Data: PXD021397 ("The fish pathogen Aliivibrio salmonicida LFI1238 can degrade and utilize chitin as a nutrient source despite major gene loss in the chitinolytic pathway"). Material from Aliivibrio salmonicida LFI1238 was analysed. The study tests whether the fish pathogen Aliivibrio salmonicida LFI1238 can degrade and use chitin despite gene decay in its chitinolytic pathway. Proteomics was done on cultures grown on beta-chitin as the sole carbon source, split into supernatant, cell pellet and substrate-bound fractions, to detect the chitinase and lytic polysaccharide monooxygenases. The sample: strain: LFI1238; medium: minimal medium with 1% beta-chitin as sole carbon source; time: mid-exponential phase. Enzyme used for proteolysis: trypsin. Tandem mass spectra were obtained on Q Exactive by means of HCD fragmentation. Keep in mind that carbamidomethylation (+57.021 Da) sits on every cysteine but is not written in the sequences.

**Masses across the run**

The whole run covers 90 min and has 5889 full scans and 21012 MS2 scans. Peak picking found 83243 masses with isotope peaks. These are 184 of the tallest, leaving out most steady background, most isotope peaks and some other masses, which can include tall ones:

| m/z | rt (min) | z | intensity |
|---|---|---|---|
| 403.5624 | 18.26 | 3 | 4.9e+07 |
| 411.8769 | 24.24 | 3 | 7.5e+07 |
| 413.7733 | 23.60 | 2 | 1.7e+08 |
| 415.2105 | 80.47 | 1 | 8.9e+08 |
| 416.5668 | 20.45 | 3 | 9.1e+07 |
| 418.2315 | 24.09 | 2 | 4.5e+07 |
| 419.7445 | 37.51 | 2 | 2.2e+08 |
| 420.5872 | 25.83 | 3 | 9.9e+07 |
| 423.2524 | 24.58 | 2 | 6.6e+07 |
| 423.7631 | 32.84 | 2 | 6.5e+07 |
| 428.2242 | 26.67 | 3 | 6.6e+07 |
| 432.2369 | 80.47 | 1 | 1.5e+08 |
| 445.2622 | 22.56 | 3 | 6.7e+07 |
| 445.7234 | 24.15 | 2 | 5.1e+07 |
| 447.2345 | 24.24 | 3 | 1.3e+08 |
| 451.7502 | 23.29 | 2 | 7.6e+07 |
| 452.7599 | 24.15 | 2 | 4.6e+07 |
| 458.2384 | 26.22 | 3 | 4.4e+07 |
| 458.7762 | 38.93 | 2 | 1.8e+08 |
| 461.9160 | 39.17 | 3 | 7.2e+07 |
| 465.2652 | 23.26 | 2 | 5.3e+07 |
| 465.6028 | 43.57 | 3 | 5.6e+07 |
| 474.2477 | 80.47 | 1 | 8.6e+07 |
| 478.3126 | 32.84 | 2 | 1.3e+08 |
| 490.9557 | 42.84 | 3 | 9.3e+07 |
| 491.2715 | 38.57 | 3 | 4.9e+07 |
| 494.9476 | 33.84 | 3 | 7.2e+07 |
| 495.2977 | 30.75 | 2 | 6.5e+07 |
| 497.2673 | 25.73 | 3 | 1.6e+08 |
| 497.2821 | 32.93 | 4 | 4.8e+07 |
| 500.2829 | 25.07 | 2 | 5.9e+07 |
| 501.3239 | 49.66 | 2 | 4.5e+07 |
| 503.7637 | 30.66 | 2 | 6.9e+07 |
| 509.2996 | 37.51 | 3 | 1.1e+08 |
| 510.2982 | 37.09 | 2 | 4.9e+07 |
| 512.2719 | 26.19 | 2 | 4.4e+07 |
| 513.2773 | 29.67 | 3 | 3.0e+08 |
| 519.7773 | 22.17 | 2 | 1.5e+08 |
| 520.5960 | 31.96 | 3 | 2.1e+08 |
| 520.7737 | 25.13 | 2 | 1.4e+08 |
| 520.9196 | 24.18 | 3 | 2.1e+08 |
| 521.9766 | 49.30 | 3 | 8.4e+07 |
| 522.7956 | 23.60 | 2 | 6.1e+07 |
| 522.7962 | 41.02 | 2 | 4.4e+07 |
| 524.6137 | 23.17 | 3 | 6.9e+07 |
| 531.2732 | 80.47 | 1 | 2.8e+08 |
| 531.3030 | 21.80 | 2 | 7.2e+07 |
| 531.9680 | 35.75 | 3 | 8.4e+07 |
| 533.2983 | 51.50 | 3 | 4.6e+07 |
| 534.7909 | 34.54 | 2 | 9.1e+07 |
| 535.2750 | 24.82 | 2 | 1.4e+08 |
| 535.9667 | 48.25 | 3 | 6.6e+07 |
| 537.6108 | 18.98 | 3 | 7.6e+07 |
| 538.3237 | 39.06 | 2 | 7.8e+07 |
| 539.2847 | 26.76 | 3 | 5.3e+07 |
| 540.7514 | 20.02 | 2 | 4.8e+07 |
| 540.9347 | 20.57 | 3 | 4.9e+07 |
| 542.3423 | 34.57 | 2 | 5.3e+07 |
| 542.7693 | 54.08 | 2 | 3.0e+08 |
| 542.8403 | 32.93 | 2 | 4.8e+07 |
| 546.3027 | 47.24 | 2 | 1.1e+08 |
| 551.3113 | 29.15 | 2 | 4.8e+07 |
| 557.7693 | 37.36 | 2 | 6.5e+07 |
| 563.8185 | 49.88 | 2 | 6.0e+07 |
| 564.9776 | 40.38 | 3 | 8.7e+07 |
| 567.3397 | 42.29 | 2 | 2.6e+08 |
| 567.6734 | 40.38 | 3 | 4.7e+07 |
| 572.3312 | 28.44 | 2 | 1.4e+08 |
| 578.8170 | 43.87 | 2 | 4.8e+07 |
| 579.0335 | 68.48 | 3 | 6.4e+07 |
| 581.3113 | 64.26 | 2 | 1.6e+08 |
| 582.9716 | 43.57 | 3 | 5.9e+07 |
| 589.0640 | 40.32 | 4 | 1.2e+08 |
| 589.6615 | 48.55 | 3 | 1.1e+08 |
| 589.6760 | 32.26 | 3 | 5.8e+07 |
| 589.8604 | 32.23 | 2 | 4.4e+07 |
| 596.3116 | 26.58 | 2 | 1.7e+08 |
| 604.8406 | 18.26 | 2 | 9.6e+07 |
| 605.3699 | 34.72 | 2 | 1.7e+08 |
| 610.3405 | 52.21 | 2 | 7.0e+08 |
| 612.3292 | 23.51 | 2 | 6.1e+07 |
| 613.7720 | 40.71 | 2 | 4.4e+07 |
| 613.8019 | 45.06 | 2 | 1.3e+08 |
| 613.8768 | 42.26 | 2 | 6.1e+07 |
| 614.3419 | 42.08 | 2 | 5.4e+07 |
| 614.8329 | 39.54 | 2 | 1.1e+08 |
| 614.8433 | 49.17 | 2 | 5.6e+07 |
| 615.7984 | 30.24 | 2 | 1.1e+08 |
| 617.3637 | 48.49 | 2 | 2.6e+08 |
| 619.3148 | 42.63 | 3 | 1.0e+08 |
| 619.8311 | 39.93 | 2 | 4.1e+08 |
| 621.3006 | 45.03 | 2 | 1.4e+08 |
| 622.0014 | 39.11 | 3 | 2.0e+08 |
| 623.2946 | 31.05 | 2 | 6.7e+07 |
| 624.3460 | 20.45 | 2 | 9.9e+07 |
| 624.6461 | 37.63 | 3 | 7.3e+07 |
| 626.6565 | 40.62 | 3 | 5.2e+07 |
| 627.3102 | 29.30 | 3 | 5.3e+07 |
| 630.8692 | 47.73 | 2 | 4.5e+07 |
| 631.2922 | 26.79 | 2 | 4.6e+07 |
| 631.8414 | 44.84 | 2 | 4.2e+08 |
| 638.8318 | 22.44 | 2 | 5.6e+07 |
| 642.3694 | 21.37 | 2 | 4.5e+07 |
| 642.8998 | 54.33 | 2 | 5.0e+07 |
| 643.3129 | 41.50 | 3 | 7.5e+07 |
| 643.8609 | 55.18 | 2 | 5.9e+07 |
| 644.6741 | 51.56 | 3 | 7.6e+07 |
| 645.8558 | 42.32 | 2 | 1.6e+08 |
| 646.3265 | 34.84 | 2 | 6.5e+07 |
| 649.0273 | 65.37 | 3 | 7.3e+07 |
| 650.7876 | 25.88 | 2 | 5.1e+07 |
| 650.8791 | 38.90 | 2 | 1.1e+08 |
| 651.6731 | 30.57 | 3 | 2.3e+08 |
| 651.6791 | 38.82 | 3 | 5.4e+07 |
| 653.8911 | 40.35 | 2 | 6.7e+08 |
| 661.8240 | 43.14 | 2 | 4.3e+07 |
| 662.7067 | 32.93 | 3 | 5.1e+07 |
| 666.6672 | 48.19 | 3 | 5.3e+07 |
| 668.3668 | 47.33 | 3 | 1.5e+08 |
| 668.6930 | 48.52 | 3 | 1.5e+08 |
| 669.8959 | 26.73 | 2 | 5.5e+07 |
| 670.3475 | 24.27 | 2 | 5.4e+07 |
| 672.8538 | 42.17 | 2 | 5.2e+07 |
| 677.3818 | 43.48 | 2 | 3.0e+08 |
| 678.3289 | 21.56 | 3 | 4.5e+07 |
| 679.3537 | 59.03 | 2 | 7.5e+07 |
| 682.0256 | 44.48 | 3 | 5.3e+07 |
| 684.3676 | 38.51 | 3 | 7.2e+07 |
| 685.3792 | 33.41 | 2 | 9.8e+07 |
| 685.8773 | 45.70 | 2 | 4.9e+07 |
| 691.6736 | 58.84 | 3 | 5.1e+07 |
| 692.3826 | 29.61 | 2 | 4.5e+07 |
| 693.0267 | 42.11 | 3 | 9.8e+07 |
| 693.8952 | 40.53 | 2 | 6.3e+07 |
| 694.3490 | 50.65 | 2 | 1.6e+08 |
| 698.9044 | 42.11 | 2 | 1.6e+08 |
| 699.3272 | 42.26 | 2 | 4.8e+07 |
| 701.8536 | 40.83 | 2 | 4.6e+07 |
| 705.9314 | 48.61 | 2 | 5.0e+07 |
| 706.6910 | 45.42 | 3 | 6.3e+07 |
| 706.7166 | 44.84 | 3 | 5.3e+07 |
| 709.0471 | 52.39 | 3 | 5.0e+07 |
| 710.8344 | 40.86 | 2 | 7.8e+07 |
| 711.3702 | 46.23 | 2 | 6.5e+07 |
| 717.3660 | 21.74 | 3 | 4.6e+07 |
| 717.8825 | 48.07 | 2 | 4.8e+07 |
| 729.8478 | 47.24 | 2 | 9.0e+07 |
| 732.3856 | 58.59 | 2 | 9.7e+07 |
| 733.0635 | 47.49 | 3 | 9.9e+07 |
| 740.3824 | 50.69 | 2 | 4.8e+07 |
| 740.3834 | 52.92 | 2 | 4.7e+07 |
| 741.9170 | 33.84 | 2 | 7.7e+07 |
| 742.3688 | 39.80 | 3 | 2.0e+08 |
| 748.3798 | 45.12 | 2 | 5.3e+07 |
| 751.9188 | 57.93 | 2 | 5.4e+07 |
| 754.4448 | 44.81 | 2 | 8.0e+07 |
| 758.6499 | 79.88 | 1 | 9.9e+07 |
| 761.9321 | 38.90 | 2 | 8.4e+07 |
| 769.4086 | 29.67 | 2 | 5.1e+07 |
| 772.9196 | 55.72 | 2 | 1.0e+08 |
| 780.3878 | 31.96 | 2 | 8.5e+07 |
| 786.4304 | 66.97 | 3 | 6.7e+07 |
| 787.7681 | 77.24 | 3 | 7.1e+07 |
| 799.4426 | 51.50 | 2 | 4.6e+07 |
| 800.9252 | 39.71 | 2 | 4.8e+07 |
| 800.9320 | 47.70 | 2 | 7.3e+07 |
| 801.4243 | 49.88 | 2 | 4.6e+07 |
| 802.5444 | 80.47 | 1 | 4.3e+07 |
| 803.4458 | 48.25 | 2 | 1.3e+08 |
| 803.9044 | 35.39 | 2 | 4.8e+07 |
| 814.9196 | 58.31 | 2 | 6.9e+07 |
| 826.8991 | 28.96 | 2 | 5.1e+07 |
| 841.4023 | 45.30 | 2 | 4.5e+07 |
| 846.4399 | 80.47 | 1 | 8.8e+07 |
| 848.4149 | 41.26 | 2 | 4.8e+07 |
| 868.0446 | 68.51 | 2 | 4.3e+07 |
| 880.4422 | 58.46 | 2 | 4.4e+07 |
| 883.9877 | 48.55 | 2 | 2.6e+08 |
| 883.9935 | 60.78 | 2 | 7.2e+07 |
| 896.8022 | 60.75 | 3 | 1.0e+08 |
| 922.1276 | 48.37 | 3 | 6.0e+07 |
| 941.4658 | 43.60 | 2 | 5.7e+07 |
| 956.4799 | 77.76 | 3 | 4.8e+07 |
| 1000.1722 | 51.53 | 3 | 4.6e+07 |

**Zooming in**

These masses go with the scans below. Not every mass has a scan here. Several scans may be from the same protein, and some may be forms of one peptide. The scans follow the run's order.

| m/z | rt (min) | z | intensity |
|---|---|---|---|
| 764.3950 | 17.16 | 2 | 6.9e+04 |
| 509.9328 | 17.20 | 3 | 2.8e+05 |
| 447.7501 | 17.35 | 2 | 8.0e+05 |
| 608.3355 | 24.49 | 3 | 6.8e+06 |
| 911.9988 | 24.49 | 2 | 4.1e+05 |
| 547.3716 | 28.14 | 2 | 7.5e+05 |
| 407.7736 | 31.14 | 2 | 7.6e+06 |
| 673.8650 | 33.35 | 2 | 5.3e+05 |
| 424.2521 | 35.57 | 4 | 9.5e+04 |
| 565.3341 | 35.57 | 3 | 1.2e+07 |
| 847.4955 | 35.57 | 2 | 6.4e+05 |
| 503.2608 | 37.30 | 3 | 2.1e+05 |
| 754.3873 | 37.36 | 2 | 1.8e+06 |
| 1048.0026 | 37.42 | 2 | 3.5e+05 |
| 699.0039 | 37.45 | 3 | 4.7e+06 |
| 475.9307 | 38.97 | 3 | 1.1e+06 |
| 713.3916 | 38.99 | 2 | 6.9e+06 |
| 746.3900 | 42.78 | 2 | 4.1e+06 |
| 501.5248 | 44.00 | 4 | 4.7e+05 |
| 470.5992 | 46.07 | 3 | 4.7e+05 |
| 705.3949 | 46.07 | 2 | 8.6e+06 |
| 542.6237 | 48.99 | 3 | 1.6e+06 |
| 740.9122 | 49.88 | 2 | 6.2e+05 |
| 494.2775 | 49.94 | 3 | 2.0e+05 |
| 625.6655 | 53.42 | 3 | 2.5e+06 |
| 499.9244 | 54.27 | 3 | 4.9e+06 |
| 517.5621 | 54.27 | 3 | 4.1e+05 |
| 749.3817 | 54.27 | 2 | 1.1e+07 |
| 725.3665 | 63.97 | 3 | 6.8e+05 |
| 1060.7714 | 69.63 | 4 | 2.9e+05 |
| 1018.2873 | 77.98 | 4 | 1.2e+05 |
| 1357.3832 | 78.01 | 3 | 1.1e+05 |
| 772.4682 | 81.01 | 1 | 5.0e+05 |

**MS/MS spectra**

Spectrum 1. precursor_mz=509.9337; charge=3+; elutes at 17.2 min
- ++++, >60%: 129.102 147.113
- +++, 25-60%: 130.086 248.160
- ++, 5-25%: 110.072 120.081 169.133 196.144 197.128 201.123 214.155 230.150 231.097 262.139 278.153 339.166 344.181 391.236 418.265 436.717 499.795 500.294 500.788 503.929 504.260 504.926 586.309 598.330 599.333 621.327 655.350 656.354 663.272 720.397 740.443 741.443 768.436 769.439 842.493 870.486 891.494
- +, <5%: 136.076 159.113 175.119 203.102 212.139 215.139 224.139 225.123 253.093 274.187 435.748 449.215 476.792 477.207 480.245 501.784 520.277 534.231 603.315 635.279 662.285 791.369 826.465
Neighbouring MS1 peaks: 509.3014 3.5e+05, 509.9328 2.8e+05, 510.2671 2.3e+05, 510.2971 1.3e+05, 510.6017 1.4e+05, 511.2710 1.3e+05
Matched peaks: 147.113 y1, 278.153 y2, 391.236 y3, 520.277 y4, 621.327 y5, 720.397 y6, 586.309 y10++, 129.102 y1-H2O, 130.086 y1-NH3, 603.315 y5-H2O, 224.139 b2-H2O, 225.123 b2-NH3, 339.166 b3-H2O, 477.207 b4-NH3, 534.231 b5-NH3, 662.285 b6-H2O, 663.272 b6-NH3, 791.369 b7-NH3, 214.155 a2, 503.929 precursor-H2O+++, 504.260 precursor-NH3+++, 344.181 int(TEL), 110.072 imm H
Top hit: QLDHGEKVTELMK (secure, 99%)
Source protein: ATP synthase subunit alpha (atpA, B6EHT9)

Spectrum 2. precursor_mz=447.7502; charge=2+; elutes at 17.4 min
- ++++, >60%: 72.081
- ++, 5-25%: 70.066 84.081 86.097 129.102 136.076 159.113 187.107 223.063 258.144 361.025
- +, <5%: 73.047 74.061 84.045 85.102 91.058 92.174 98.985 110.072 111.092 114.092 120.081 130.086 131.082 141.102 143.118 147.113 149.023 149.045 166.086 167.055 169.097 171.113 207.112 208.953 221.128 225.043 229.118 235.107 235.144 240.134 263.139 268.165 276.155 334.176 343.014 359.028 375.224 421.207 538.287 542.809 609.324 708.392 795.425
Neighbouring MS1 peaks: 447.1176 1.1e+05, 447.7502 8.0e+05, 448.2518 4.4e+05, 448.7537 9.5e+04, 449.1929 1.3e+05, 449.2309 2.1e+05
Matched peaks: 147.113 y1, 276.155 y2, 375.224 y3, 538.287 y4, 609.324 y5, 708.392 y6, 795.425 y7, 187.107 b2, 129.102 y1-H2O, 130.086 y1-NH3, 258.144 y2-H2O, 169.097 b2-H2O, 268.165 b3-H2O, 159.113 a2, 143.118 int(VA-CO), 171.113 int(VA), 207.112 int(AY-CO), 229.118 int(VE), 235.107 int(AY), 235.144 int(YV-CO), 263.139 int(YV), 334.176 int(VAY), 421.207 int(SVAY), 72.081 imm V, 84.045 imm E-H2O, 84.081 imm K-NH3, 136.076 imm Y
Top hit: VSVAYVEK (secure, 99%)
Source protein: ATP synthase subunit alpha (atpA, B6EHT9)

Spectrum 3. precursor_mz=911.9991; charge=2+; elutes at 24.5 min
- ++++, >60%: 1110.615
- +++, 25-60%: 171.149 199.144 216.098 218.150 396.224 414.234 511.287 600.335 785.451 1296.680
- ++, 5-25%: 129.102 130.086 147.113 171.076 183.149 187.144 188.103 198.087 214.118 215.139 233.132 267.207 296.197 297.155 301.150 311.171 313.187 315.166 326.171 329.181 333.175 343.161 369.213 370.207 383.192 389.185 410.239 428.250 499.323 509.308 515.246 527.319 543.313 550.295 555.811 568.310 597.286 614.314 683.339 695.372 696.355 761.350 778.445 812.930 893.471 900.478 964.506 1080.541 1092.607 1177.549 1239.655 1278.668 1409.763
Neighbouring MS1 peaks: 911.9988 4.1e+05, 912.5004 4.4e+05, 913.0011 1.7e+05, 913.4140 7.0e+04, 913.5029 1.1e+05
Matched peaks: 147.113 y1, 218.150 y2, 333.175 y3, 543.313 y5, 600.335 y6, 785.451 y8, 900.478 y9, 1110.615 y11, 555.811 y11++, 1239.655 y12, 1296.680 y13, 1409.763 y14, 812.930 y16++, 199.144 b2, 313.187 b3, 414.234 b4, 527.319 b5, 129.102 y1-H2O, 130.086 y1-NH3, 315.166 y3-H2O, 428.250 y4-H2O, 1092.607 y11-H2O, 1278.668 y13-H2O, 396.224 b4-H2O, 509.308 b5-H2O, 695.372 b7-H2O, 696.355 b7-NH3, 171.149 a2, 499.323 a5, 187.144 int(TL-CO), 188.103 int(NT-CO), 198.087 int(NT-H2O), 214.118 int(VN), 215.139 int(TL), 216.098 int(NT), 301.150 int(DGK), 311.171 int(NTL-H2O), 326.171 int(PID), 329.181 int(NTL), 383.192 int(PIDG), 511.287 int(PIDGK), 568.310 int(PIDGKG)
Top hit: VVNTLGEPIDGKGPIDAK (secure, 99%)
Source protein: ATP synthase subunit alpha (atpA, B6EHT9)

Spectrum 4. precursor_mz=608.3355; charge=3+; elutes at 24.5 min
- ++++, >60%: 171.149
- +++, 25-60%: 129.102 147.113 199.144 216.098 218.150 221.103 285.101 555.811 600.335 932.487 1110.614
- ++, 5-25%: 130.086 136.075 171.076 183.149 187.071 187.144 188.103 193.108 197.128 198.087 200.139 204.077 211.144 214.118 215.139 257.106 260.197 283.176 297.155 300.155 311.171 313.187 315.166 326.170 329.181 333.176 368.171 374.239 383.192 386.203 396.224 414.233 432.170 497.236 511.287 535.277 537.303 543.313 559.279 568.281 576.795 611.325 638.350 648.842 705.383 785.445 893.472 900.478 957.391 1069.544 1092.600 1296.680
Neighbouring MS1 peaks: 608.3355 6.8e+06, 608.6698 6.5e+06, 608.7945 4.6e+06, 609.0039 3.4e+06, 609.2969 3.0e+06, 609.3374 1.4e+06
The same neutral mass as scan 3, in a different charge state and at about the same time. The peaks in common include that scan's y3, y5, y6, y8, y9, y11, y11++ and y13.
Matched peaks: 147.113 y1, 218.150 y2, 333.176 y3, 543.313 y5, 600.335 y6, 785.445 y8, 900.478 y9, 1110.614 y11, 555.811 y11++, 1296.680 y13, 648.842 y13++, 705.383 y14++, 199.144 b2, 313.187 b3, 414.233 b4, 129.102 y1-H2O, 130.086 y1-NH3, 200.139 y2-H2O, 315.166 y3-H2O, 1092.600 y11-H2O, 611.325 y12-H2O++, 396.224 b4-H2O, 171.149 a2, 183.149 int(PI-CO), 187.071 int(GE), 187.144 int(TL-CO), 188.103 int(NT-CO), 197.128 int(TL-H2O), 198.087 int(NT-H2O), 211.144 int(PI), 214.118 int(VN), 215.139 int(TL), 216.098 int(NT), 283.176 int(KGP), 300.155 int(LGE), 311.171 int(NTL-H2O), 326.170 int(PID), 329.181 int(NTL), 383.192 int(PIDG), 386.203 int(NTLG), 511.287 int(PIDGK)
Top hit: VVNTLGEPIDGKGPIDAK (secure, 99%)
Source protein: ATP synthase subunit alpha (atpA, B6EHT9)
Further peaks fit a co-eluting peptide: M(+15.99)HFFTYNLK (2+), giving 260.197 y2, 285.101 b2, 374.239 y3, 432.170 b3, 537.303 y4, 638.350 y5, 932.487 y7, 957.391 b7, 1069.544 y8

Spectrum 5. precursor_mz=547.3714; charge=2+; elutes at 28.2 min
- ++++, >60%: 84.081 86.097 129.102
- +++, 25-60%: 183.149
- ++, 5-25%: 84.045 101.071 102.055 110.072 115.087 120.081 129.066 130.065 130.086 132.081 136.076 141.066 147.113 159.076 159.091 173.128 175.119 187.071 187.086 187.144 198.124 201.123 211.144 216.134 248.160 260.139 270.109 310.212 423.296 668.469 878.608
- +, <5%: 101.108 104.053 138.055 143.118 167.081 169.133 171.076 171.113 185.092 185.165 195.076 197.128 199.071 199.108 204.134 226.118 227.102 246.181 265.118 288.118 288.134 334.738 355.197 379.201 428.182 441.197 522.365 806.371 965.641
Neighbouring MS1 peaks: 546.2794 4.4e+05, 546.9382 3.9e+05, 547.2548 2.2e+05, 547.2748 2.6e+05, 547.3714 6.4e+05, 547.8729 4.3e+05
Matched peaks: 147.113 y1, 246.181 y2, 668.469 y6, 334.738 y6++, 878.608 y8, 965.641 y9, 216.134 b2, 129.102 y1-H2O, 130.086 y1-NH3, 198.124 b2-H2O, 199.108 b2-NH3, 101.108 a1, 310.212 int(IPV), 423.296 int(IPVL), 522.365 int(PVLLV), 84.081 imm K-NH3, 86.097 imm L/I
Top hit: KSPIPVLLVK (secure, 99%)
Source protein: Universal stress protein E (uspE, B6ELT9)

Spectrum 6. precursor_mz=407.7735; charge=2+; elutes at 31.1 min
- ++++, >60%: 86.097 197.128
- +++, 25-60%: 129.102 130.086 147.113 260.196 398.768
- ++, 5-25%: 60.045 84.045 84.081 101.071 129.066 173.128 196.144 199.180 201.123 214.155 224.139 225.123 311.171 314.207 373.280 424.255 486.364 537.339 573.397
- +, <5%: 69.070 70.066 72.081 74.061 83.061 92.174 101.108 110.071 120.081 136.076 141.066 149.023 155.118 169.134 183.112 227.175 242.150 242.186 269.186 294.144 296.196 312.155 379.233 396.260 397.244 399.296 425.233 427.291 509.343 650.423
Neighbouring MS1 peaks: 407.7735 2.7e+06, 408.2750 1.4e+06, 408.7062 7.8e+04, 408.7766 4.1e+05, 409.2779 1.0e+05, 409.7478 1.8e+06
Matched peaks: 147.113 y1, 260.196 y2, 373.280 y3, 486.364 y4, 573.397 y5, 242.150 b2, 129.102 y1-H2O, 130.086 y1-NH3, 242.186 y2-H2O, 224.139 b2-H2O, 225.123 b2-NH3, 311.171 b3-H2O, 312.155 b3-NH3, 424.255 b4-H2O, 537.339 b5-H2O, 650.423 b6-H2O, 101.071 a1, 214.155 a2, 398.768 precursor-H2O++, 173.128 int(IS-CO), 183.112 int(IS-H2O), 199.180 int(LL-CO), 201.123 int(IS), 227.175 int(LL), 296.196 int(ISL-H2O), 314.207 int(ISL), 427.291 int(ISLL), 60.045 imm S, 84.045 imm Q-NH3, 84.081 imm K-NH3, 86.097 imm L/I, 101.108 imm K
Top hit: QISLLLK (secure, 99%)
Source protein: ATP synthase subunit alpha (atpA, B6EHT9)

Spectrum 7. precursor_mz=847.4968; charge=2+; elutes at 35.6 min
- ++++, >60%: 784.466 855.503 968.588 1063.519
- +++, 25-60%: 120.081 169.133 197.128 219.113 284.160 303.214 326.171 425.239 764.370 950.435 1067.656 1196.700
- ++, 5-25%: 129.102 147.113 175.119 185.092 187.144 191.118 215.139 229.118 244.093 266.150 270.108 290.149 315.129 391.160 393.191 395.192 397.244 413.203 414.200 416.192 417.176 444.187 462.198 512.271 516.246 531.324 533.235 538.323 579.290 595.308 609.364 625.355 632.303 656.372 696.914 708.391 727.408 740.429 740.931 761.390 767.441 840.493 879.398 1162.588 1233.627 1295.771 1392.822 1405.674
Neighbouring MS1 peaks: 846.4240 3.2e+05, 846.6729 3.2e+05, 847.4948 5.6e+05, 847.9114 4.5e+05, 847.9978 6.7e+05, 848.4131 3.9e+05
Matched peaks: 147.113 y1, 303.214 y2, 531.324 y4, 784.466 y7, 855.503 y8, 968.588 y9, 1067.656 y10, 1196.700 y11, 1295.771 y12, 1392.822 y13, 696.914 y13++, 740.429 y14++, 215.139 b2, 129.102 y1-H2O, 767.441 y7-NH3, 197.128 b2-H2O, 284.160 b3-H2O, 708.391 b7-H2O, 187.144 a2, 185.092 int(SP), 229.118 int(VE), 326.171 int(PVE), 413.203 int(SPVE), 425.239 int(PVEV), 538.323 int(PVEVI), 609.364 int(PVEVIA), 740.931 y14++ 13C
Top hit: LTSPVEVIAPGVIDRK (secure, 99%)
Source protein: ATP synthase subunit alpha (atpA, B6EHT9)
Further peaks fit a co-eluting peptide: AFAGDAVIADNASVMSR (2+), giving 175.119 y1, 219.113 b2, 290.149 b3, 393.191 y3, 462.198 b5, 533.235 b6, 579.290 y5, 632.303 b7, 764.370 y7, 879.398 y8, 950.435 y9, 1063.519 y10, 1162.588 y11, 1233.627 y12, 1405.674 y14

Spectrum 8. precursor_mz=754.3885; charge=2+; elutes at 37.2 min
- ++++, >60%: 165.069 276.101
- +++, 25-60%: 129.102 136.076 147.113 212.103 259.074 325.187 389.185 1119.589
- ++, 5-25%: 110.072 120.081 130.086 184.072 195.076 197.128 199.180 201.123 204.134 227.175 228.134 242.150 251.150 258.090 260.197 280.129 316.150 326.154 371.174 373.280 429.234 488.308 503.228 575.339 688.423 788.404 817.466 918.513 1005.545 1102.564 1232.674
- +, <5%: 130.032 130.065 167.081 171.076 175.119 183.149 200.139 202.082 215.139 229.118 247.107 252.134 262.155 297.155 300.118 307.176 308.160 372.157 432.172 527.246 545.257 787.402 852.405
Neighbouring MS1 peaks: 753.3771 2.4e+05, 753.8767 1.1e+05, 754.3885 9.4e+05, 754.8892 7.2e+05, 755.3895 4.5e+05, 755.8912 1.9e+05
Matched peaks: 147.113 y1, 260.197 y2, 373.280 y3, 488.308 y4, 575.339 y5, 688.423 y6, 817.466 y7, 918.513 y8, 1005.545 y9, 1119.589 y10, 1232.674 y11, 276.101 b2, 389.185 b3, 503.228 b4, 129.102 y1-H2O, 130.086 y1-NH3, 1102.564 y10-NH3, 212.103 b2-CH4SO, 258.090 b2-H2O, 259.074 b2-NH3, 325.187 b3-CH4SO, 371.174 b3-H2O, 372.157 b3-NH3, 184.072 int(NS-H2O), 199.180 int(LI-CO), 200.139 int(LN-CO), 201.123 int(IS), 202.082 int(NS), 227.175 int(LI), 228.134 int(LN), 229.118 int(DL), 242.150 int(QL), 316.150 int(ISD), 429.234 int(ISDL), 432.172 int(NSTE)
Top hit: M(+15.99)QLNSTEISDLIK (secure, 99%)
Source protein: ATP synthase subunit alpha (atpA, B6EHT9)

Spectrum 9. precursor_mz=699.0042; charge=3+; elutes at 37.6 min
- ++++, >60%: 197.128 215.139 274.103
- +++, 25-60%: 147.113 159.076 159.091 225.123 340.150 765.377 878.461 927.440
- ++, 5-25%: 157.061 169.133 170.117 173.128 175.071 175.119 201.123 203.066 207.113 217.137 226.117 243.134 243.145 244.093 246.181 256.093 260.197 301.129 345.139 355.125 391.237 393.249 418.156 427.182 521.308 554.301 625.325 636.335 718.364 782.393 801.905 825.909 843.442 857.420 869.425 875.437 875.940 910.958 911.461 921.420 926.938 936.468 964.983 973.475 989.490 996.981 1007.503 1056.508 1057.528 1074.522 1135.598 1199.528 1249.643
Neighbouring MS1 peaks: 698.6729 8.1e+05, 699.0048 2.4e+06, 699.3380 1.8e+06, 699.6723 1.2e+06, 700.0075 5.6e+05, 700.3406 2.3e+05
Matched peaks: 147.113 y1, 246.181 y2, 393.249 y3, 197.128 y3++, 521.308 y4, 636.335 y5, 765.377 y6, 878.461 y7, 1007.503 y8, 1135.598 y9, 1249.643 y10, 625.325 y10++, 718.364 y11++, 782.393 y13++, 825.909 y14++, 869.425 y15++, 926.938 y16++, 243.134 b2, 989.490 y8-H2O, 225.123 b2-H2O, 340.150 b3-H2O, 427.182 b4-H2O, 1199.528 b11-H2O, 215.139 a2, 157.061 int(SS-H2O), 175.071 int(SS), 203.066 int(DS), 243.145 int(NK), 244.093 int(DQ), 301.129 int(WN), 159.091 imm W, 927.440 y16++ 13C
Top hit: EIDSSGAWNKEIEDQFVK (secure, 99%)
Source protein: ATP synthase subunit alpha (atpA, B6EHT9)

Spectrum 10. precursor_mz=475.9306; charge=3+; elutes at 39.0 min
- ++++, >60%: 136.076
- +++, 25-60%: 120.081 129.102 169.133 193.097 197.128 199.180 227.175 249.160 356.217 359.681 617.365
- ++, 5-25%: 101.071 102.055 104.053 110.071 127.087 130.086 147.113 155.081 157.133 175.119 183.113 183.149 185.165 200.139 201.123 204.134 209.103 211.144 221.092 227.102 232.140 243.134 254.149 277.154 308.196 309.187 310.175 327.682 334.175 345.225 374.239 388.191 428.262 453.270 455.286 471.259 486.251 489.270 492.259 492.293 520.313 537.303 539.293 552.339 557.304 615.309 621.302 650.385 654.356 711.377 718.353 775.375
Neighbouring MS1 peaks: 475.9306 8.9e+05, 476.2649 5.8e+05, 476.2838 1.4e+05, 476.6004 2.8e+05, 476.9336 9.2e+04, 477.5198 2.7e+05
Matched peaks: 175.119 y1, 232.140 y2, 345.225 y3, 492.259 y4, 621.302 y5, 718.353 y6, 359.681 y6++, 775.375 y7, 388.191 y7++, 486.251 y9++, 227.175 b2, 356.217 b3, 455.286 b4, 552.339 b5, 428.262 y4-CH4SO, 557.304 y5-CH4SO, 654.356 y6-CH4SO, 327.682 y6-CH4SO++, 711.377 y7-CH4SO, 199.180 a2, 254.149 int(PVG), 102.055 imm E, 104.053 imm M
Top hit: ILEVPVGPEM(+15.99)LGR (secure, 99%)
Source protein: ATP synthase subunit alpha (atpA, B6EHT9)

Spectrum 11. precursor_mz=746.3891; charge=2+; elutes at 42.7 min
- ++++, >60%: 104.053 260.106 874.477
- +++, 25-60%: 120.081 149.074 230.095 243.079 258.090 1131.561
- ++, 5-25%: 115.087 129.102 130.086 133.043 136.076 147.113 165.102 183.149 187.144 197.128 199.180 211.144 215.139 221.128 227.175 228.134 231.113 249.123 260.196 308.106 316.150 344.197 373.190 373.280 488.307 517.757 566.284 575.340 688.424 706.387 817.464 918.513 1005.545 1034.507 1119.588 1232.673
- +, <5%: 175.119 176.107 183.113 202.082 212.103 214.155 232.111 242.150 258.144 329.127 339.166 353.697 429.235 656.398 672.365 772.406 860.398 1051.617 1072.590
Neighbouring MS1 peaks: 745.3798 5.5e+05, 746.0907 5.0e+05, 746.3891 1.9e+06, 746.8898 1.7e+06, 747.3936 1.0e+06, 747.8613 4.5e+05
Compared with scan 8, this peptide measures about 16.00 Da lighter. Recurring here: that scan's y4, y5, y6, y7, y8, y9, y10 and y11. Shifted by that mass: that scan's b2 to 260.106, b3 to 373.190.
Matched peaks: 147.113 y1, 260.196 y2, 373.280 y3, 488.307 y4, 575.340 y5, 688.424 y6, 817.464 y7, 918.513 y8, 1005.545 y9, 1119.588 y10, 1232.673 y11, 260.106 b2, 373.190 b3, 129.102 y1-H2O, 130.086 y1-NH3, 243.079 b2-NH3, 232.111 a2, 199.180 int(LI-CO), 202.082 int(NS), 214.155 int(QL-CO), 227.175 int(LI), 228.134 int(LN), 242.150 int(QL), 316.150 int(ISD), 429.235 int(ISDL), 104.053 imm M
Top hit: MQLNSTEISDLIK (secure, 99%)
Source protein: ATP synthase subunit alpha (atpA, B6EHT9)
Further peaks fit a co-eluting peptide: FTLPCPAPLSAYR (2+), giving 175.119 y1, 249.123 b2, 706.387 y6, 874.477 y8, 1034.507 y9, 1131.561 y10

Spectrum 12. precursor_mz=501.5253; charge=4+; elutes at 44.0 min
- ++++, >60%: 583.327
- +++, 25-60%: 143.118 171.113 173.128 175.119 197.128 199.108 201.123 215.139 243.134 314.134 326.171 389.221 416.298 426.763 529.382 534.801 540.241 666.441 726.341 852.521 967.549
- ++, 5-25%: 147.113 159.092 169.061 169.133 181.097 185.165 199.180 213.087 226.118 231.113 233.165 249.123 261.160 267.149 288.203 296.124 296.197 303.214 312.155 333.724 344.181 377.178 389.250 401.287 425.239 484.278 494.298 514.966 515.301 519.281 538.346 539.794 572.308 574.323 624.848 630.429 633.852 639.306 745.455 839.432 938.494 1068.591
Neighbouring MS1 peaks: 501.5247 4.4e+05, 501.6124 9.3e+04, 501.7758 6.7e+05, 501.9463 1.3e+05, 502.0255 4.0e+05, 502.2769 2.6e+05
Matched peaks: 147.113 y1, 303.214 y2, 416.298 y3, 529.382 y4, 666.441 y5, 333.724 y5++, 852.521 y6, 426.763 y6++, 967.549 y7, 484.278 y7++, 1068.591 y8, 534.801 y8++, 583.327 y9++, 389.221 y9+++, 633.852 y10++, 243.134 b2, 344.181 b3, 574.323 y9-H2O++, 624.848 y10-H2O++, 326.171 b3-H2O, 425.239 b4-H2O, 572.308 b5-H2O, 215.139 a2, 171.113 int(TP-CO), 173.128 int(TV-CO), 181.097 int(TP-H2O), 199.108 int(TP), 201.123 int(TV), 231.113 int(FT-H2O), 249.123 int(FT), 296.124 int(PTD-H2O), 314.134 int(PTD), 159.092 imm W
Top hit: LETVFFTPTDWHLLRK (secure, 99%)
Source protein: Universal stress protein E (uspE, B6ELT9)

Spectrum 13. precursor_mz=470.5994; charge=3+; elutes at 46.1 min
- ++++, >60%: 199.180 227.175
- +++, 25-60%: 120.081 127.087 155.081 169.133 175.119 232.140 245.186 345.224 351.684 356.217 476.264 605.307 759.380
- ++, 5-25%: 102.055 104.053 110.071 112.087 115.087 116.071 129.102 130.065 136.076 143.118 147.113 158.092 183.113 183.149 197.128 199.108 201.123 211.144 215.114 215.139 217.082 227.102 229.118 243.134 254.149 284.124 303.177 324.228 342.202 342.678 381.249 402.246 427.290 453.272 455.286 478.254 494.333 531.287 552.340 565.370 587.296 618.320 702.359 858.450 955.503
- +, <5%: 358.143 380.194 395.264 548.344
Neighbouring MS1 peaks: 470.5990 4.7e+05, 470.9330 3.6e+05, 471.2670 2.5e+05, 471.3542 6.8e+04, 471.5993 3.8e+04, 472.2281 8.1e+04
Against scan 10, this peptide measures about 15.99 Da lighter. Recurring here: that scan's b2, b3, b4, b5, y1, y2 and y3. Moved by the same mass, divided by the ion's charge: that scan's y4 to 476.264, y5 to 605.307, y6 to 702.359, y6++ to 351.684, y7 to 759.380.
Matched peaks: 175.119 y1, 232.140 y2, 345.224 y3, 476.264 y4, 605.307 y5, 702.359 y6, 351.684 y6++, 759.380 y7, 380.194 y7++, 858.450 y8, 955.503 y9, 478.254 y9++, 227.175 b2, 356.217 b3, 455.286 b4, 552.340 b5, 158.092 y1-NH3, 215.114 y2-NH3, 587.296 y5-H2O, 342.678 y6-H2O++, 199.180 a2, 427.290 a4, 127.087 int(GP-CO), 155.081 int(GP), 169.133 int(VP-CO), 197.128 int(VP), 199.108 int(PE-CO), 201.123 int(EV-CO), 215.139 int(LE-CO), 227.102 int(PE), 229.118 int(EV), 243.134 int(LE), 254.149 int(PVG), 284.124 int(GPE), 342.202 int(LEV), 358.143 int(PEM), 102.055 imm E, 104.053 imm M, 112.087 imm R-NH3
Top hit: ILEVPVGPEMLGR (secure, 99%)
Source protein: ATP synthase subunit alpha (atpA, B6EHT9)

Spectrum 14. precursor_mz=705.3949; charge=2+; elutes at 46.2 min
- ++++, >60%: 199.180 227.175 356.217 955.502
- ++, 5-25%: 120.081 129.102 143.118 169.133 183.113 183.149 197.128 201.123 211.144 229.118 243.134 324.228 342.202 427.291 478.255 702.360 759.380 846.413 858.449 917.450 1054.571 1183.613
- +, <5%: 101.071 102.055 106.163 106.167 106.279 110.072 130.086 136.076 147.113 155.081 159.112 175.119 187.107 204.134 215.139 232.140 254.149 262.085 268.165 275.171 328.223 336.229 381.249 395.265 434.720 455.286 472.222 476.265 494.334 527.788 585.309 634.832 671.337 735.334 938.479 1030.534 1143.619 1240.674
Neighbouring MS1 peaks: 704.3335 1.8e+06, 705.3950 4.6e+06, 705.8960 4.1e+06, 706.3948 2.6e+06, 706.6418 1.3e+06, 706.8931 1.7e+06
The same neutral mass as scan 13, at another charge and at about the same time. The peaks in common include that scan's y1, y2, y4, y6, y7, y8, y9 and y9++.
Matched peaks: 175.119 y1, 232.140 y2, 476.265 y4, 702.360 y6, 759.380 y7, 858.449 y8, 955.502 y9, 478.255 y9++, 1054.571 y10, 527.788 y10++, 1183.613 y11, 227.175 b2, 356.217 b3, 455.286 b4, 938.479 y9-NH3, 199.180 a2, 328.223 a3, 427.291 a4, 155.081 int(GP), 169.133 int(VP-CO), 197.128 int(VP), 201.123 int(EV-CO), 215.139 int(LE-CO), 229.118 int(EV), 243.134 int(LE), 254.149 int(PVG), 342.202 int(LEV), 102.055 imm E
Top hit: ILEVPVGPEMLGR (secure, 99%)
Source protein: ATP synthase subunit alpha (atpA, B6EHT9)
Further peaks fit a co-eluting peptide: M(+15.99)NPLLVSVEDNFPM(+15.99)TDAGK (3+), giving 147.113 y1, 204.134 y2, 262.085 b2, 275.171 y3, 472.222 b4, 585.309 b5, 735.334 y7

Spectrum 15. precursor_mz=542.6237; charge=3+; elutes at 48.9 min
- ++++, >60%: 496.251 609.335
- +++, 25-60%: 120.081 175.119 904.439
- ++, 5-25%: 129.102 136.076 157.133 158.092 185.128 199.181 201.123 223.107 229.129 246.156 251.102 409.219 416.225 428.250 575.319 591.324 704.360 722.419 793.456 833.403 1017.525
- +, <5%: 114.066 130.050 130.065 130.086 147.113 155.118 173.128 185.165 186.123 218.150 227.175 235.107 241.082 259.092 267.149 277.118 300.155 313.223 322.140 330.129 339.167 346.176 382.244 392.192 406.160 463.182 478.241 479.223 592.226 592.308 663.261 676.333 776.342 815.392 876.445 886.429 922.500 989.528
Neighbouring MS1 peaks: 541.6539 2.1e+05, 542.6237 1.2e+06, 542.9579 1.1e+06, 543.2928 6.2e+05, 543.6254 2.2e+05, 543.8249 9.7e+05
Matched peaks: 175.119 y1, 246.156 y2, 409.219 y3, 496.251 y4, 609.335 y5, 722.419 y6, 793.456 y7, 922.500 y8, 313.223 b3, 428.250 b4, 575.319 b5, 704.360 b6, 833.403 b7, 904.439 b8, 1017.525 b9, 158.092 y1-NH3, 229.129 y2-NH3, 392.192 y3-NH3, 478.241 y4-H2O, 479.223 y4-NH3, 591.324 y5-H2O, 592.308 y5-NH3, 815.392 b7-H2O, 886.429 b8-H2O, 876.445 a8, 989.528 a9, 157.133 int(LA-CO), 173.128 int(LS-CO), 185.128 int(LA), 199.181 int(LL-CO), 201.123 int(LS), 223.107 int(SY-CO), 227.175 int(LL), 235.107 int(YA), 241.082 int(EE-H2O), 251.102 int(SY), 259.092 int(EE), 277.118 int(FE), 300.155 int(LAD), 322.140 int(SYA), 330.129 int(EEA), 406.160 int(FEE), 463.182 int(ADFE), 120.081 imm F, 136.076 imm Y
Top hit: KLADFEEALLSYAR (secure, 99%)
Source protein: ATP synthase subunit alpha (atpA, B6EHT9)

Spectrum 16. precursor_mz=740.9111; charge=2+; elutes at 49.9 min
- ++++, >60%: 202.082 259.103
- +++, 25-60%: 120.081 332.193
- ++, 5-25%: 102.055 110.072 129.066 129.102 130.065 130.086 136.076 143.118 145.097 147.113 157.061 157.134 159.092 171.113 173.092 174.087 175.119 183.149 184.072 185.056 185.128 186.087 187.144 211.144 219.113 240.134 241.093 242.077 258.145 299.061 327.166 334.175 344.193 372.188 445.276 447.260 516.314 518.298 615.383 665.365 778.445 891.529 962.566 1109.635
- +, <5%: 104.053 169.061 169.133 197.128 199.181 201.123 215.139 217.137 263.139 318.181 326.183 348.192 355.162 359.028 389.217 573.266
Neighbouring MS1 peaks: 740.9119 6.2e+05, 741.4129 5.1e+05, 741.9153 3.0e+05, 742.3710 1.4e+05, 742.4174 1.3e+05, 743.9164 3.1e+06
Matched peaks: 147.113 y1, 332.193 y3, 445.276 y4, 516.314 y5, 615.383 y6, 778.445 y7, 891.529 y8, 962.566 y9, 1109.635 y10, 202.082 b2, 259.103 b3, 372.188 b4, 129.102 y1-H2O, 130.086 y1-NH3, 258.145 y2-NH3, 184.072 b2-H2O, 185.056 b2-NH3, 241.093 b3-H2O, 242.077 b3-NH3, 355.162 b4-NH3, 573.266 b6-NH3, 174.087 a2, 344.193 a4, 143.118 int(GI-CO), 157.134 int(AI-CO), 171.113 int(GI), 185.128 int(AI), 186.087 int(GQ), 219.113 int(FA), 263.139 int(YV), 318.181 int(GIF), 334.175 int(YVA), 348.192 int(AIY), 389.217 int(GIFA), 447.260 int(AIYV), 120.081 imm F, 136.076 imm Y
Top hit: NSGIFAIYVAIGQK (secure, 99%)
Source protein: ATP synthase subunit alpha (atpA, B6EHT9)

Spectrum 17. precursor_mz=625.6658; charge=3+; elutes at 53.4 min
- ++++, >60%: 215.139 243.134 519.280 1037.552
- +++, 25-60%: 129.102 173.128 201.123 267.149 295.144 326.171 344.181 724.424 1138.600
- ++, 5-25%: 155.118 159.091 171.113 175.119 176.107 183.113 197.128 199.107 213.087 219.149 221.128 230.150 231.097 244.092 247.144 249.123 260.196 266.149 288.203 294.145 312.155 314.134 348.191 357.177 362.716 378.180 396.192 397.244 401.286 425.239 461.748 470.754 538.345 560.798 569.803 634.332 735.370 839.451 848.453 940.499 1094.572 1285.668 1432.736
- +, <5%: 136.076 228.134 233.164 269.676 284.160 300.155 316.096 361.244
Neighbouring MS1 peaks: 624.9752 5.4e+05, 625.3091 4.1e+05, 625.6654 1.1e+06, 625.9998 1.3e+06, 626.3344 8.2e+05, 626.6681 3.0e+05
Compared with scan 12, the neutral mass is about 128.10 Da lighter. The peaks in common include that scan's b2 and b3. Moved by the same mass, divided by the ion's charge: that scan's y2 to 175.119 (y1 here), y3 to 288.203 (y2 here), y4 to 401.286 (y3 here), y5 to 538.345 (y4 here), y5++ to 269.676 (y4++ here).
Matched peaks: 175.119 y1, 288.203 y2, 401.286 y3, 538.345 y4, 269.676 y4++, 724.424 y5, 362.716 y5++, 839.451 y6, 940.499 y7, 470.754 y7++, 1037.552 y8, 519.280 y8++, 1138.600 y9, 569.803 y9++, 1285.668 y10, 1432.736 y11, 243.134 b2, 344.181 b3, 461.748 y7-H2O++, 560.798 y9-H2O++, 634.332 y10-H2O++, 326.171 b3-H2O, 425.239 b4-H2O, 215.139 a2, 171.113 int(TP-CO), 173.128 int(TV-CO), 183.113 int(TV-H2O), 199.107 int(TP), 201.123 int(TV), 213.087 int(ET-H2O), 219.149 int(VF-CO), 221.128 int(FT-CO), 231.097 int(ET), 247.144 int(VF), 249.123 int(FT), 267.149 int(FF-CO), 295.144 int(FF), 300.155 int(TPT), 314.134 int(PTD), 348.191 int(TVF), 378.180 int(FFT-H2O), 396.192 int(FFT), 159.091 imm W
Top hit: LETVFFTPTDWHLLR (secure, 99%)
Source protein: Universal stress protein E (uspE, B6ELT9)

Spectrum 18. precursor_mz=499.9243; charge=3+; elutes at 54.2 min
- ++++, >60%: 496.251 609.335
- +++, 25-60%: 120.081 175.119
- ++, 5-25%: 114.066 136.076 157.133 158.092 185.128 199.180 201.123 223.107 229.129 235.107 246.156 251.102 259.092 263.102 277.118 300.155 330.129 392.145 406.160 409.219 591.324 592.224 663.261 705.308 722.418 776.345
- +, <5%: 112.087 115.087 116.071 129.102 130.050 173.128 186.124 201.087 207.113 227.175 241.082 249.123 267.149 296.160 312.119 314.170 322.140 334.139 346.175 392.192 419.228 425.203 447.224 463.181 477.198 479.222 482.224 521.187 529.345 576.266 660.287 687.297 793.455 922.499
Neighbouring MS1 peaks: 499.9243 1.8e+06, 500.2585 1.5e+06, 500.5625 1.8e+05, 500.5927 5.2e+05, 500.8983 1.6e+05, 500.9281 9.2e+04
Relative to scan 15, this peptide measures about 128.10 Da lighter. The peaks in common include scan 15's y1, y2, y3, y4, y5, y6, y7 and y8. Moved by the same mass: scan 15's b3 to 185.128 (b2 here), b4 to 300.155 (b3 here), b5 to 447.224 (b4 here), b6 to 576.266 (b5 here), b7 to 705.308 (b6 here).
Matched peaks: 175.119 y1, 246.156 y2, 409.219 y3, 496.251 y4, 609.335 y5, 722.418 y6, 793.455 y7, 922.499 y8, 185.128 b2, 300.155 b3, 447.224 b4, 576.266 b5, 705.308 b6, 776.345 b7, 158.092 y1-NH3, 229.129 y2-NH3, 392.192 y3-NH3, 479.222 y4-NH3, 591.324 y5-H2O, 687.297 b6-H2O, 157.133 a2, 419.228 a4, 173.128 int(LS-CO), 199.180 int(LL-CO), 201.087 int(EA), 201.123 int(LS), 207.113 int(YA-CO), 223.107 int(SY-CO), 227.175 int(LL), 235.107 int(YA), 241.082 int(EE-H2O), 249.123 int(FE-CO), 251.102 int(SY), 259.092 int(EE), 263.102 int(DF), 277.118 int(FE), 296.160 int(EAL-H2O), 312.119 int(EEA-H2O), 314.170 int(EAL), 322.140 int(SYA), 330.129 int(EEA), 334.139 int(ADF), 392.145 int(DFE), 406.160 int(FEE), 463.181 int(ADFE), 477.198 int(FEEA), 521.187 int(DFEE), 112.087 imm R-NH3, 120.081 imm F, 136.076 imm Y
Top hit: LADFEEALLSYAR (secure, 99%)
Source protein: ATP synthase subunit alpha (atpA, B6EHT9)

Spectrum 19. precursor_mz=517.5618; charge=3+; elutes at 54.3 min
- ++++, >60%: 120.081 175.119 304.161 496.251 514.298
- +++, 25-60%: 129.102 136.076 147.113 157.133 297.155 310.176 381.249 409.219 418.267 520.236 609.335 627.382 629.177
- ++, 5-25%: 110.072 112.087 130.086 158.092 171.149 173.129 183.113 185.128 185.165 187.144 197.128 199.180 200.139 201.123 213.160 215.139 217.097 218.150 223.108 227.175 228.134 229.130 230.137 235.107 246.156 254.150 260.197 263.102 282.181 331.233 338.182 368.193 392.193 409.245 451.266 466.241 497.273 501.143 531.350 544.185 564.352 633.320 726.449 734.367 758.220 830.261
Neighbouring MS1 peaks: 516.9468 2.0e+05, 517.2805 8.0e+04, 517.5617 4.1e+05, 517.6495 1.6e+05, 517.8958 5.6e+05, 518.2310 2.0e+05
Against scan 18, this peptide measures about 52.91 Da heavier. The peaks in common include scan 18's b2, y1, y2, y3, y4 and y5. Moved by the same mass: that scan's b5 to 629.177, b6 to 758.220.
Matched peaks: 175.119 y1, 246.156 y2, 409.219 y3, 496.251 y4, 609.335 y5, 185.128 b2, 629.177 b5, 758.220 b6, 158.092 y1-NH3, 229.130 y2-NH3, 392.193 y3-NH3, 157.133 a2, 112.087 imm R-NH3, 120.081 imm F, 136.076 imm Y
Top hit: LADFEEALLSYAR + an iron(III) ion in place of three protons (+52.911 Da) (site open) (probable, 90%)
Source protein: ATP synthase subunit alpha (atpA, B6EHT9)

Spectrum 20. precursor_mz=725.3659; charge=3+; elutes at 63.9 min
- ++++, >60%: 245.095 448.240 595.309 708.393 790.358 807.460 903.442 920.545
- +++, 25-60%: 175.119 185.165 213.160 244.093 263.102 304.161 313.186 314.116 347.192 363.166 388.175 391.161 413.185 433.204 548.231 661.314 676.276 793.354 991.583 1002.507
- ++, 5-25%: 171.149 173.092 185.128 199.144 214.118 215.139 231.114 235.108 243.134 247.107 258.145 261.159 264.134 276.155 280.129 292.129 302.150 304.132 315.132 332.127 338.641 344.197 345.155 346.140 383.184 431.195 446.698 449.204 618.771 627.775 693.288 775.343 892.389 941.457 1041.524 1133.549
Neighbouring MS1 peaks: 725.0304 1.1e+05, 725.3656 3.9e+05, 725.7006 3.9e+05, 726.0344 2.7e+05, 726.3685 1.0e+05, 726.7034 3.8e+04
Matched peaks: 276.155 y2, 347.192 y3, 448.240 y4, 595.309 y5, 708.393 y6, 807.460 y7, 920.545 y8, 991.583 y9, 292.129 b2, 363.166 b3, 793.354 b7, 258.145 y2-H2O, 345.155 b3-H2O, 346.140 b3-NH3, 676.276 b6-H2O, 775.343 b7-H2O, 264.134 a2, 314.116 int(PM(+15.99)S-H2O), 315.132 int(DQA), 332.127 int(PM(+15.99)S), 391.161 int(FDQ), 431.195 int(PM(+15.99)SV), 449.204 int(SVFD), 693.288 int(PM(+15.99)SVFD)
Top hit: QYAPM(+15.99)SVFDQALVIFTAEK (secure, 99%)
Source protein: ATP synthase subunit alpha (atpA, B6EHT9)
Further peaks fit a co-eluting peptide: VVNVGDEVEVMVLEIDEER (3+), giving 175.119 y1, 199.144 b2, 304.161 y2, 313.186 b3, 433.204 y3, 548.231 y4, 661.314 y5, 790.358 y6, 903.442 y7, 941.457 b9, 1002.507 y8, 1133.549 y9

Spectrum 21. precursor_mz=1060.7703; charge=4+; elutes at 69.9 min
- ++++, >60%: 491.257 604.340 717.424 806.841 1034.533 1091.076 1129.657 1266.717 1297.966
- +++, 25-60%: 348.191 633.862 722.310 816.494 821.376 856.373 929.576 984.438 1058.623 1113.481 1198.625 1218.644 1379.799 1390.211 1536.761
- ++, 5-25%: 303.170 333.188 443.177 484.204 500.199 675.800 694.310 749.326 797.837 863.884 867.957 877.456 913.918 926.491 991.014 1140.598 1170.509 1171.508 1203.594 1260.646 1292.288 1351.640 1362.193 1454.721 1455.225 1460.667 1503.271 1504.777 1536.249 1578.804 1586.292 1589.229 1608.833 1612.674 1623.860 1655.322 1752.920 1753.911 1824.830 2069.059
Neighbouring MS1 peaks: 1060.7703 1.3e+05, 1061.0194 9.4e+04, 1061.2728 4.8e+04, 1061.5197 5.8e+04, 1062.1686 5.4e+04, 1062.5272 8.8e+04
Matched peaks: 333.188 y3, 491.257 y5, 604.340 y6, 717.424 y7, 816.494 y8, 929.576 y9, 1058.623 y10, 1129.657 y11, 1266.717 y12, 633.862 y12++, 1379.799 y13, 1623.860 y15, 1752.920 y16, 926.491 y17++, 991.014 y18++, 1034.533 y19++, 1091.076 y20++, 1140.598 y21++, 1390.211 y26++, 1454.721 y27++, 1536.249 y28++, 1297.966 y35+++, 348.191 b3, 1460.667 b12, 867.957 y16-H2O++, 913.918 b16-H2O++, 443.177 int(PTED), 484.204 int(PEEQ), 722.310 int(PEEQTH), 1455.225 y27++ 13C, 1536.761 y28++ 13C, 1753.911 y16 13C
Top hit: YAIPEEQTHVYEGPTEDVISEVEDELHAELVILGTTGR picked at isotope +1 (secure, 98%)
Source protein: Universal stress protein E (uspE, B6ELT9)

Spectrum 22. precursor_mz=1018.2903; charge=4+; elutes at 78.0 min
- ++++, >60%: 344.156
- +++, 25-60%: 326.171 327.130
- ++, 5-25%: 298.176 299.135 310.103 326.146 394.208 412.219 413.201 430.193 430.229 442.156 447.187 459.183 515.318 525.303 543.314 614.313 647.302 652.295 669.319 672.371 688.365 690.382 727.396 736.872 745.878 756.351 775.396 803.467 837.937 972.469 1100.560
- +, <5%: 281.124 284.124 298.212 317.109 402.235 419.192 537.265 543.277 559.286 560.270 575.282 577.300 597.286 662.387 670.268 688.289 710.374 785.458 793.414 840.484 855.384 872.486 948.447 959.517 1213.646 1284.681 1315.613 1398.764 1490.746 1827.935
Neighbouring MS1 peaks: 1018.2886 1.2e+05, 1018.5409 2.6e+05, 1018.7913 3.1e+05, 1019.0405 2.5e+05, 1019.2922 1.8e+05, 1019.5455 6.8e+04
Matched peaks: 344.156 y3, 459.183 y4, 669.319 y6, 756.351 y7, 1315.613 y12, 430.229 b5, 543.314 b6, 690.382 b7, 803.467 b8, 1490.746 b15, 326.146 y3-H2O, 327.130 y3-NH3, 442.156 y4-NH3, 652.295 y6-NH3, 412.219 b5-H2O, 525.303 b6-H2O, 672.371 b7-H2O, 785.458 b8-H2O, 402.235 a5, 515.318 a6, 662.387 a7, 284.124 int(PEG), 298.176 int(ISP), 298.212 int(LAL), 317.109 int(NSD), 326.171 int(PLD), 413.201 int(SPLD), 430.193 int(LNSD), 447.187 int(PEGY), 537.265 int(PLDPN), 560.270 int(PEGYI), 647.302 int(PEGYIS)
Top hit: TGLSAIFIGNTAENTLALLNSDILALKPEGYISPLDPNN (probable, 90%)
Source protein: Universal stress protein E (uspE, B6ELT9)

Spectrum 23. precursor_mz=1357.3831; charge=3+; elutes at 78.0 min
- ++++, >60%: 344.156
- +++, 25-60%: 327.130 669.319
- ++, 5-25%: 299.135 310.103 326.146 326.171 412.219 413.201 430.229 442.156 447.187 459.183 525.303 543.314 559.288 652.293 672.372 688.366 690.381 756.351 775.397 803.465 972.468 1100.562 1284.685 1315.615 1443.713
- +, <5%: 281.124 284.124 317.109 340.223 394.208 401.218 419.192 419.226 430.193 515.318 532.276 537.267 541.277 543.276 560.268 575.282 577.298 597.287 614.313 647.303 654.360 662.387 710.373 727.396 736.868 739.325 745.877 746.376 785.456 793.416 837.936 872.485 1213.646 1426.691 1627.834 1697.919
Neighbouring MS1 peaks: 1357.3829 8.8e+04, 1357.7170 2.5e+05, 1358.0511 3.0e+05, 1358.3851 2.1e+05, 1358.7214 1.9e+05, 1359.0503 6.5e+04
The same neutral mass as scan 22, at another charge and at about the same time. Recurring here: scan 22's b6, b7, b8, y3, y4, y6, y7 and y12.
Matched peaks: 344.156 y3, 459.183 y4, 669.319 y6, 756.351 y7, 1315.615 y12, 1443.713 y13, 1627.834 y15, 430.229 b5, 543.314 b6, 690.381 b7, 803.465 b8, 326.146 y3-H2O, 327.130 y3-NH3, 442.156 y4-NH3, 652.293 y6-NH3, 739.325 y7-NH3, 1426.691 y13-NH3, 412.219 b5-H2O, 525.303 b6-H2O, 672.372 b7-H2O, 785.456 b8-H2O, 515.318 a6, 662.387 a7, 284.124 int(PEG), 317.109 int(NSD), 326.171 int(PLD), 413.201 int(SPLD), 419.226 int(SAIF), 430.193 int(LNSD), 447.187 int(PEGY), 537.267 int(PLDPN), 560.268 int(PEGYI), 647.303 int(PEGYIS)
Top hit: TGLSAIFIGNTAENTLALLNSDILALKPEGYISPLDPNN (probable, 90%)
Source protein: Universal stress protein E (uspE, B6ELT9)

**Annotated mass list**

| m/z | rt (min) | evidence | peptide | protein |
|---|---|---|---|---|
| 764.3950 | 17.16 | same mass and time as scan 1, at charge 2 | QLDHGEKVTELMK | atpA |
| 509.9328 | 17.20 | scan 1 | QLDHGEKVTELMK | atpA |
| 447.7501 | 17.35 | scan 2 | VSVAYVEK | atpA |
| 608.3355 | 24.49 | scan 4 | VVNTLGEPIDGKGPIDAK | atpA |
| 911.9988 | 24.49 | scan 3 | VVNTLGEPIDGKGPIDAK | atpA |
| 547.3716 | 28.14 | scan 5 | KSPIPVLLVK | uspE |
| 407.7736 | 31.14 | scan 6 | QISLLLK | atpA |
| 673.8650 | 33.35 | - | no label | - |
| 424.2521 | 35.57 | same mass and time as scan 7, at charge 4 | LTSPVEVIAPGVIDRK | atpA |
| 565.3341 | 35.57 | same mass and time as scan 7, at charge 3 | LTSPVEVIAPGVIDRK | atpA |
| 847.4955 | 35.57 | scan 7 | LTSPVEVIAPGVIDRK | atpA |
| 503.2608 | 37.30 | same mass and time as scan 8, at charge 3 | M(+15.99)QLNSTEISDLIK | atpA |
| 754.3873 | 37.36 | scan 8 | M(+15.99)QLNSTEISDLIK | atpA |
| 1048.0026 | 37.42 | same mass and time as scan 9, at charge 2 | EIDSSGAWNKEIEDQFVK | atpA |
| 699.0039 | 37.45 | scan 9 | EIDSSGAWNKEIEDQFVK | atpA |
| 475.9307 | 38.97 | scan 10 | ILEVPVGPEM(+15.99)LGR | atpA |
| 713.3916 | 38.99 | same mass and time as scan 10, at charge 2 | ILEVPVGPEM(+15.99)LGR | atpA |
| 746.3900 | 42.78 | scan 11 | MQLNSTEISDLIK | atpA |
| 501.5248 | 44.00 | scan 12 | LETVFFTPTDWHLLRK | uspE |
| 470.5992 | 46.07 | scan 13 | ILEVPVGPEMLGR | atpA |
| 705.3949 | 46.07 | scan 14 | ILEVPVGPEMLGR | atpA |
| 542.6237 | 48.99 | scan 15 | KLADFEEALLSYAR | atpA |
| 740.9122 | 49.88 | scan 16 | NSGIFAIYVAIGQK | atpA |
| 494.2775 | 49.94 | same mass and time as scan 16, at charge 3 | NSGIFAIYVAIGQK | atpA |
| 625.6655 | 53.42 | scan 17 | LETVFFTPTDWHLLR | uspE |
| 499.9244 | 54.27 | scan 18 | LADFEEALLSYAR | atpA |
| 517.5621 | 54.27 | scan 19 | LADFEEALLSYAR with an iron(III) ion in place of three protons (+52.911 Da); the site is not settled | atpA |
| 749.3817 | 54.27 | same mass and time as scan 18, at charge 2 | LADFEEALLSYAR | atpA |
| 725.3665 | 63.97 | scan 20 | QYAPM(+15.99)SVFDQALVIFTAEK | atpA |
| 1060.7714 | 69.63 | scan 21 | YAIPEEQTHVYEGPTEDVISEVEDELHAELVILGTTGR picked at isotope +1 | uspE |
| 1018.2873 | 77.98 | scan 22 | TGLSAIFIGNTAENTLALLNSDILALKPEGYISPLDPNN | uspE |
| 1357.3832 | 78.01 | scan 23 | TGLSAIFIGNTAENTLALLNSDILALKPEGYISPLDPNN | uspE |
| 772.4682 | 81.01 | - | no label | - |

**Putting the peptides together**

- Scans 1, 2, 3, 4, 6, 7, 8, 9, 10, 11, 13, 14, 15, 16, 18, 19 and 20: 12 peptides of ATP synthase subunit alpha (atpA, B6EHT9). These scans cover residues 1-13, 94-140, 188-201, 272-278, 304-311, 420-432, 435-453, 463-476 and 485-502 of its 513 residues.
- Scans 5, 12, 17, 21, 22 and 23: 5 peptides of Universal stress protein E (uspE, B6ELT9). These scans cover residues 125-149 and 238-314 of its 314 residues.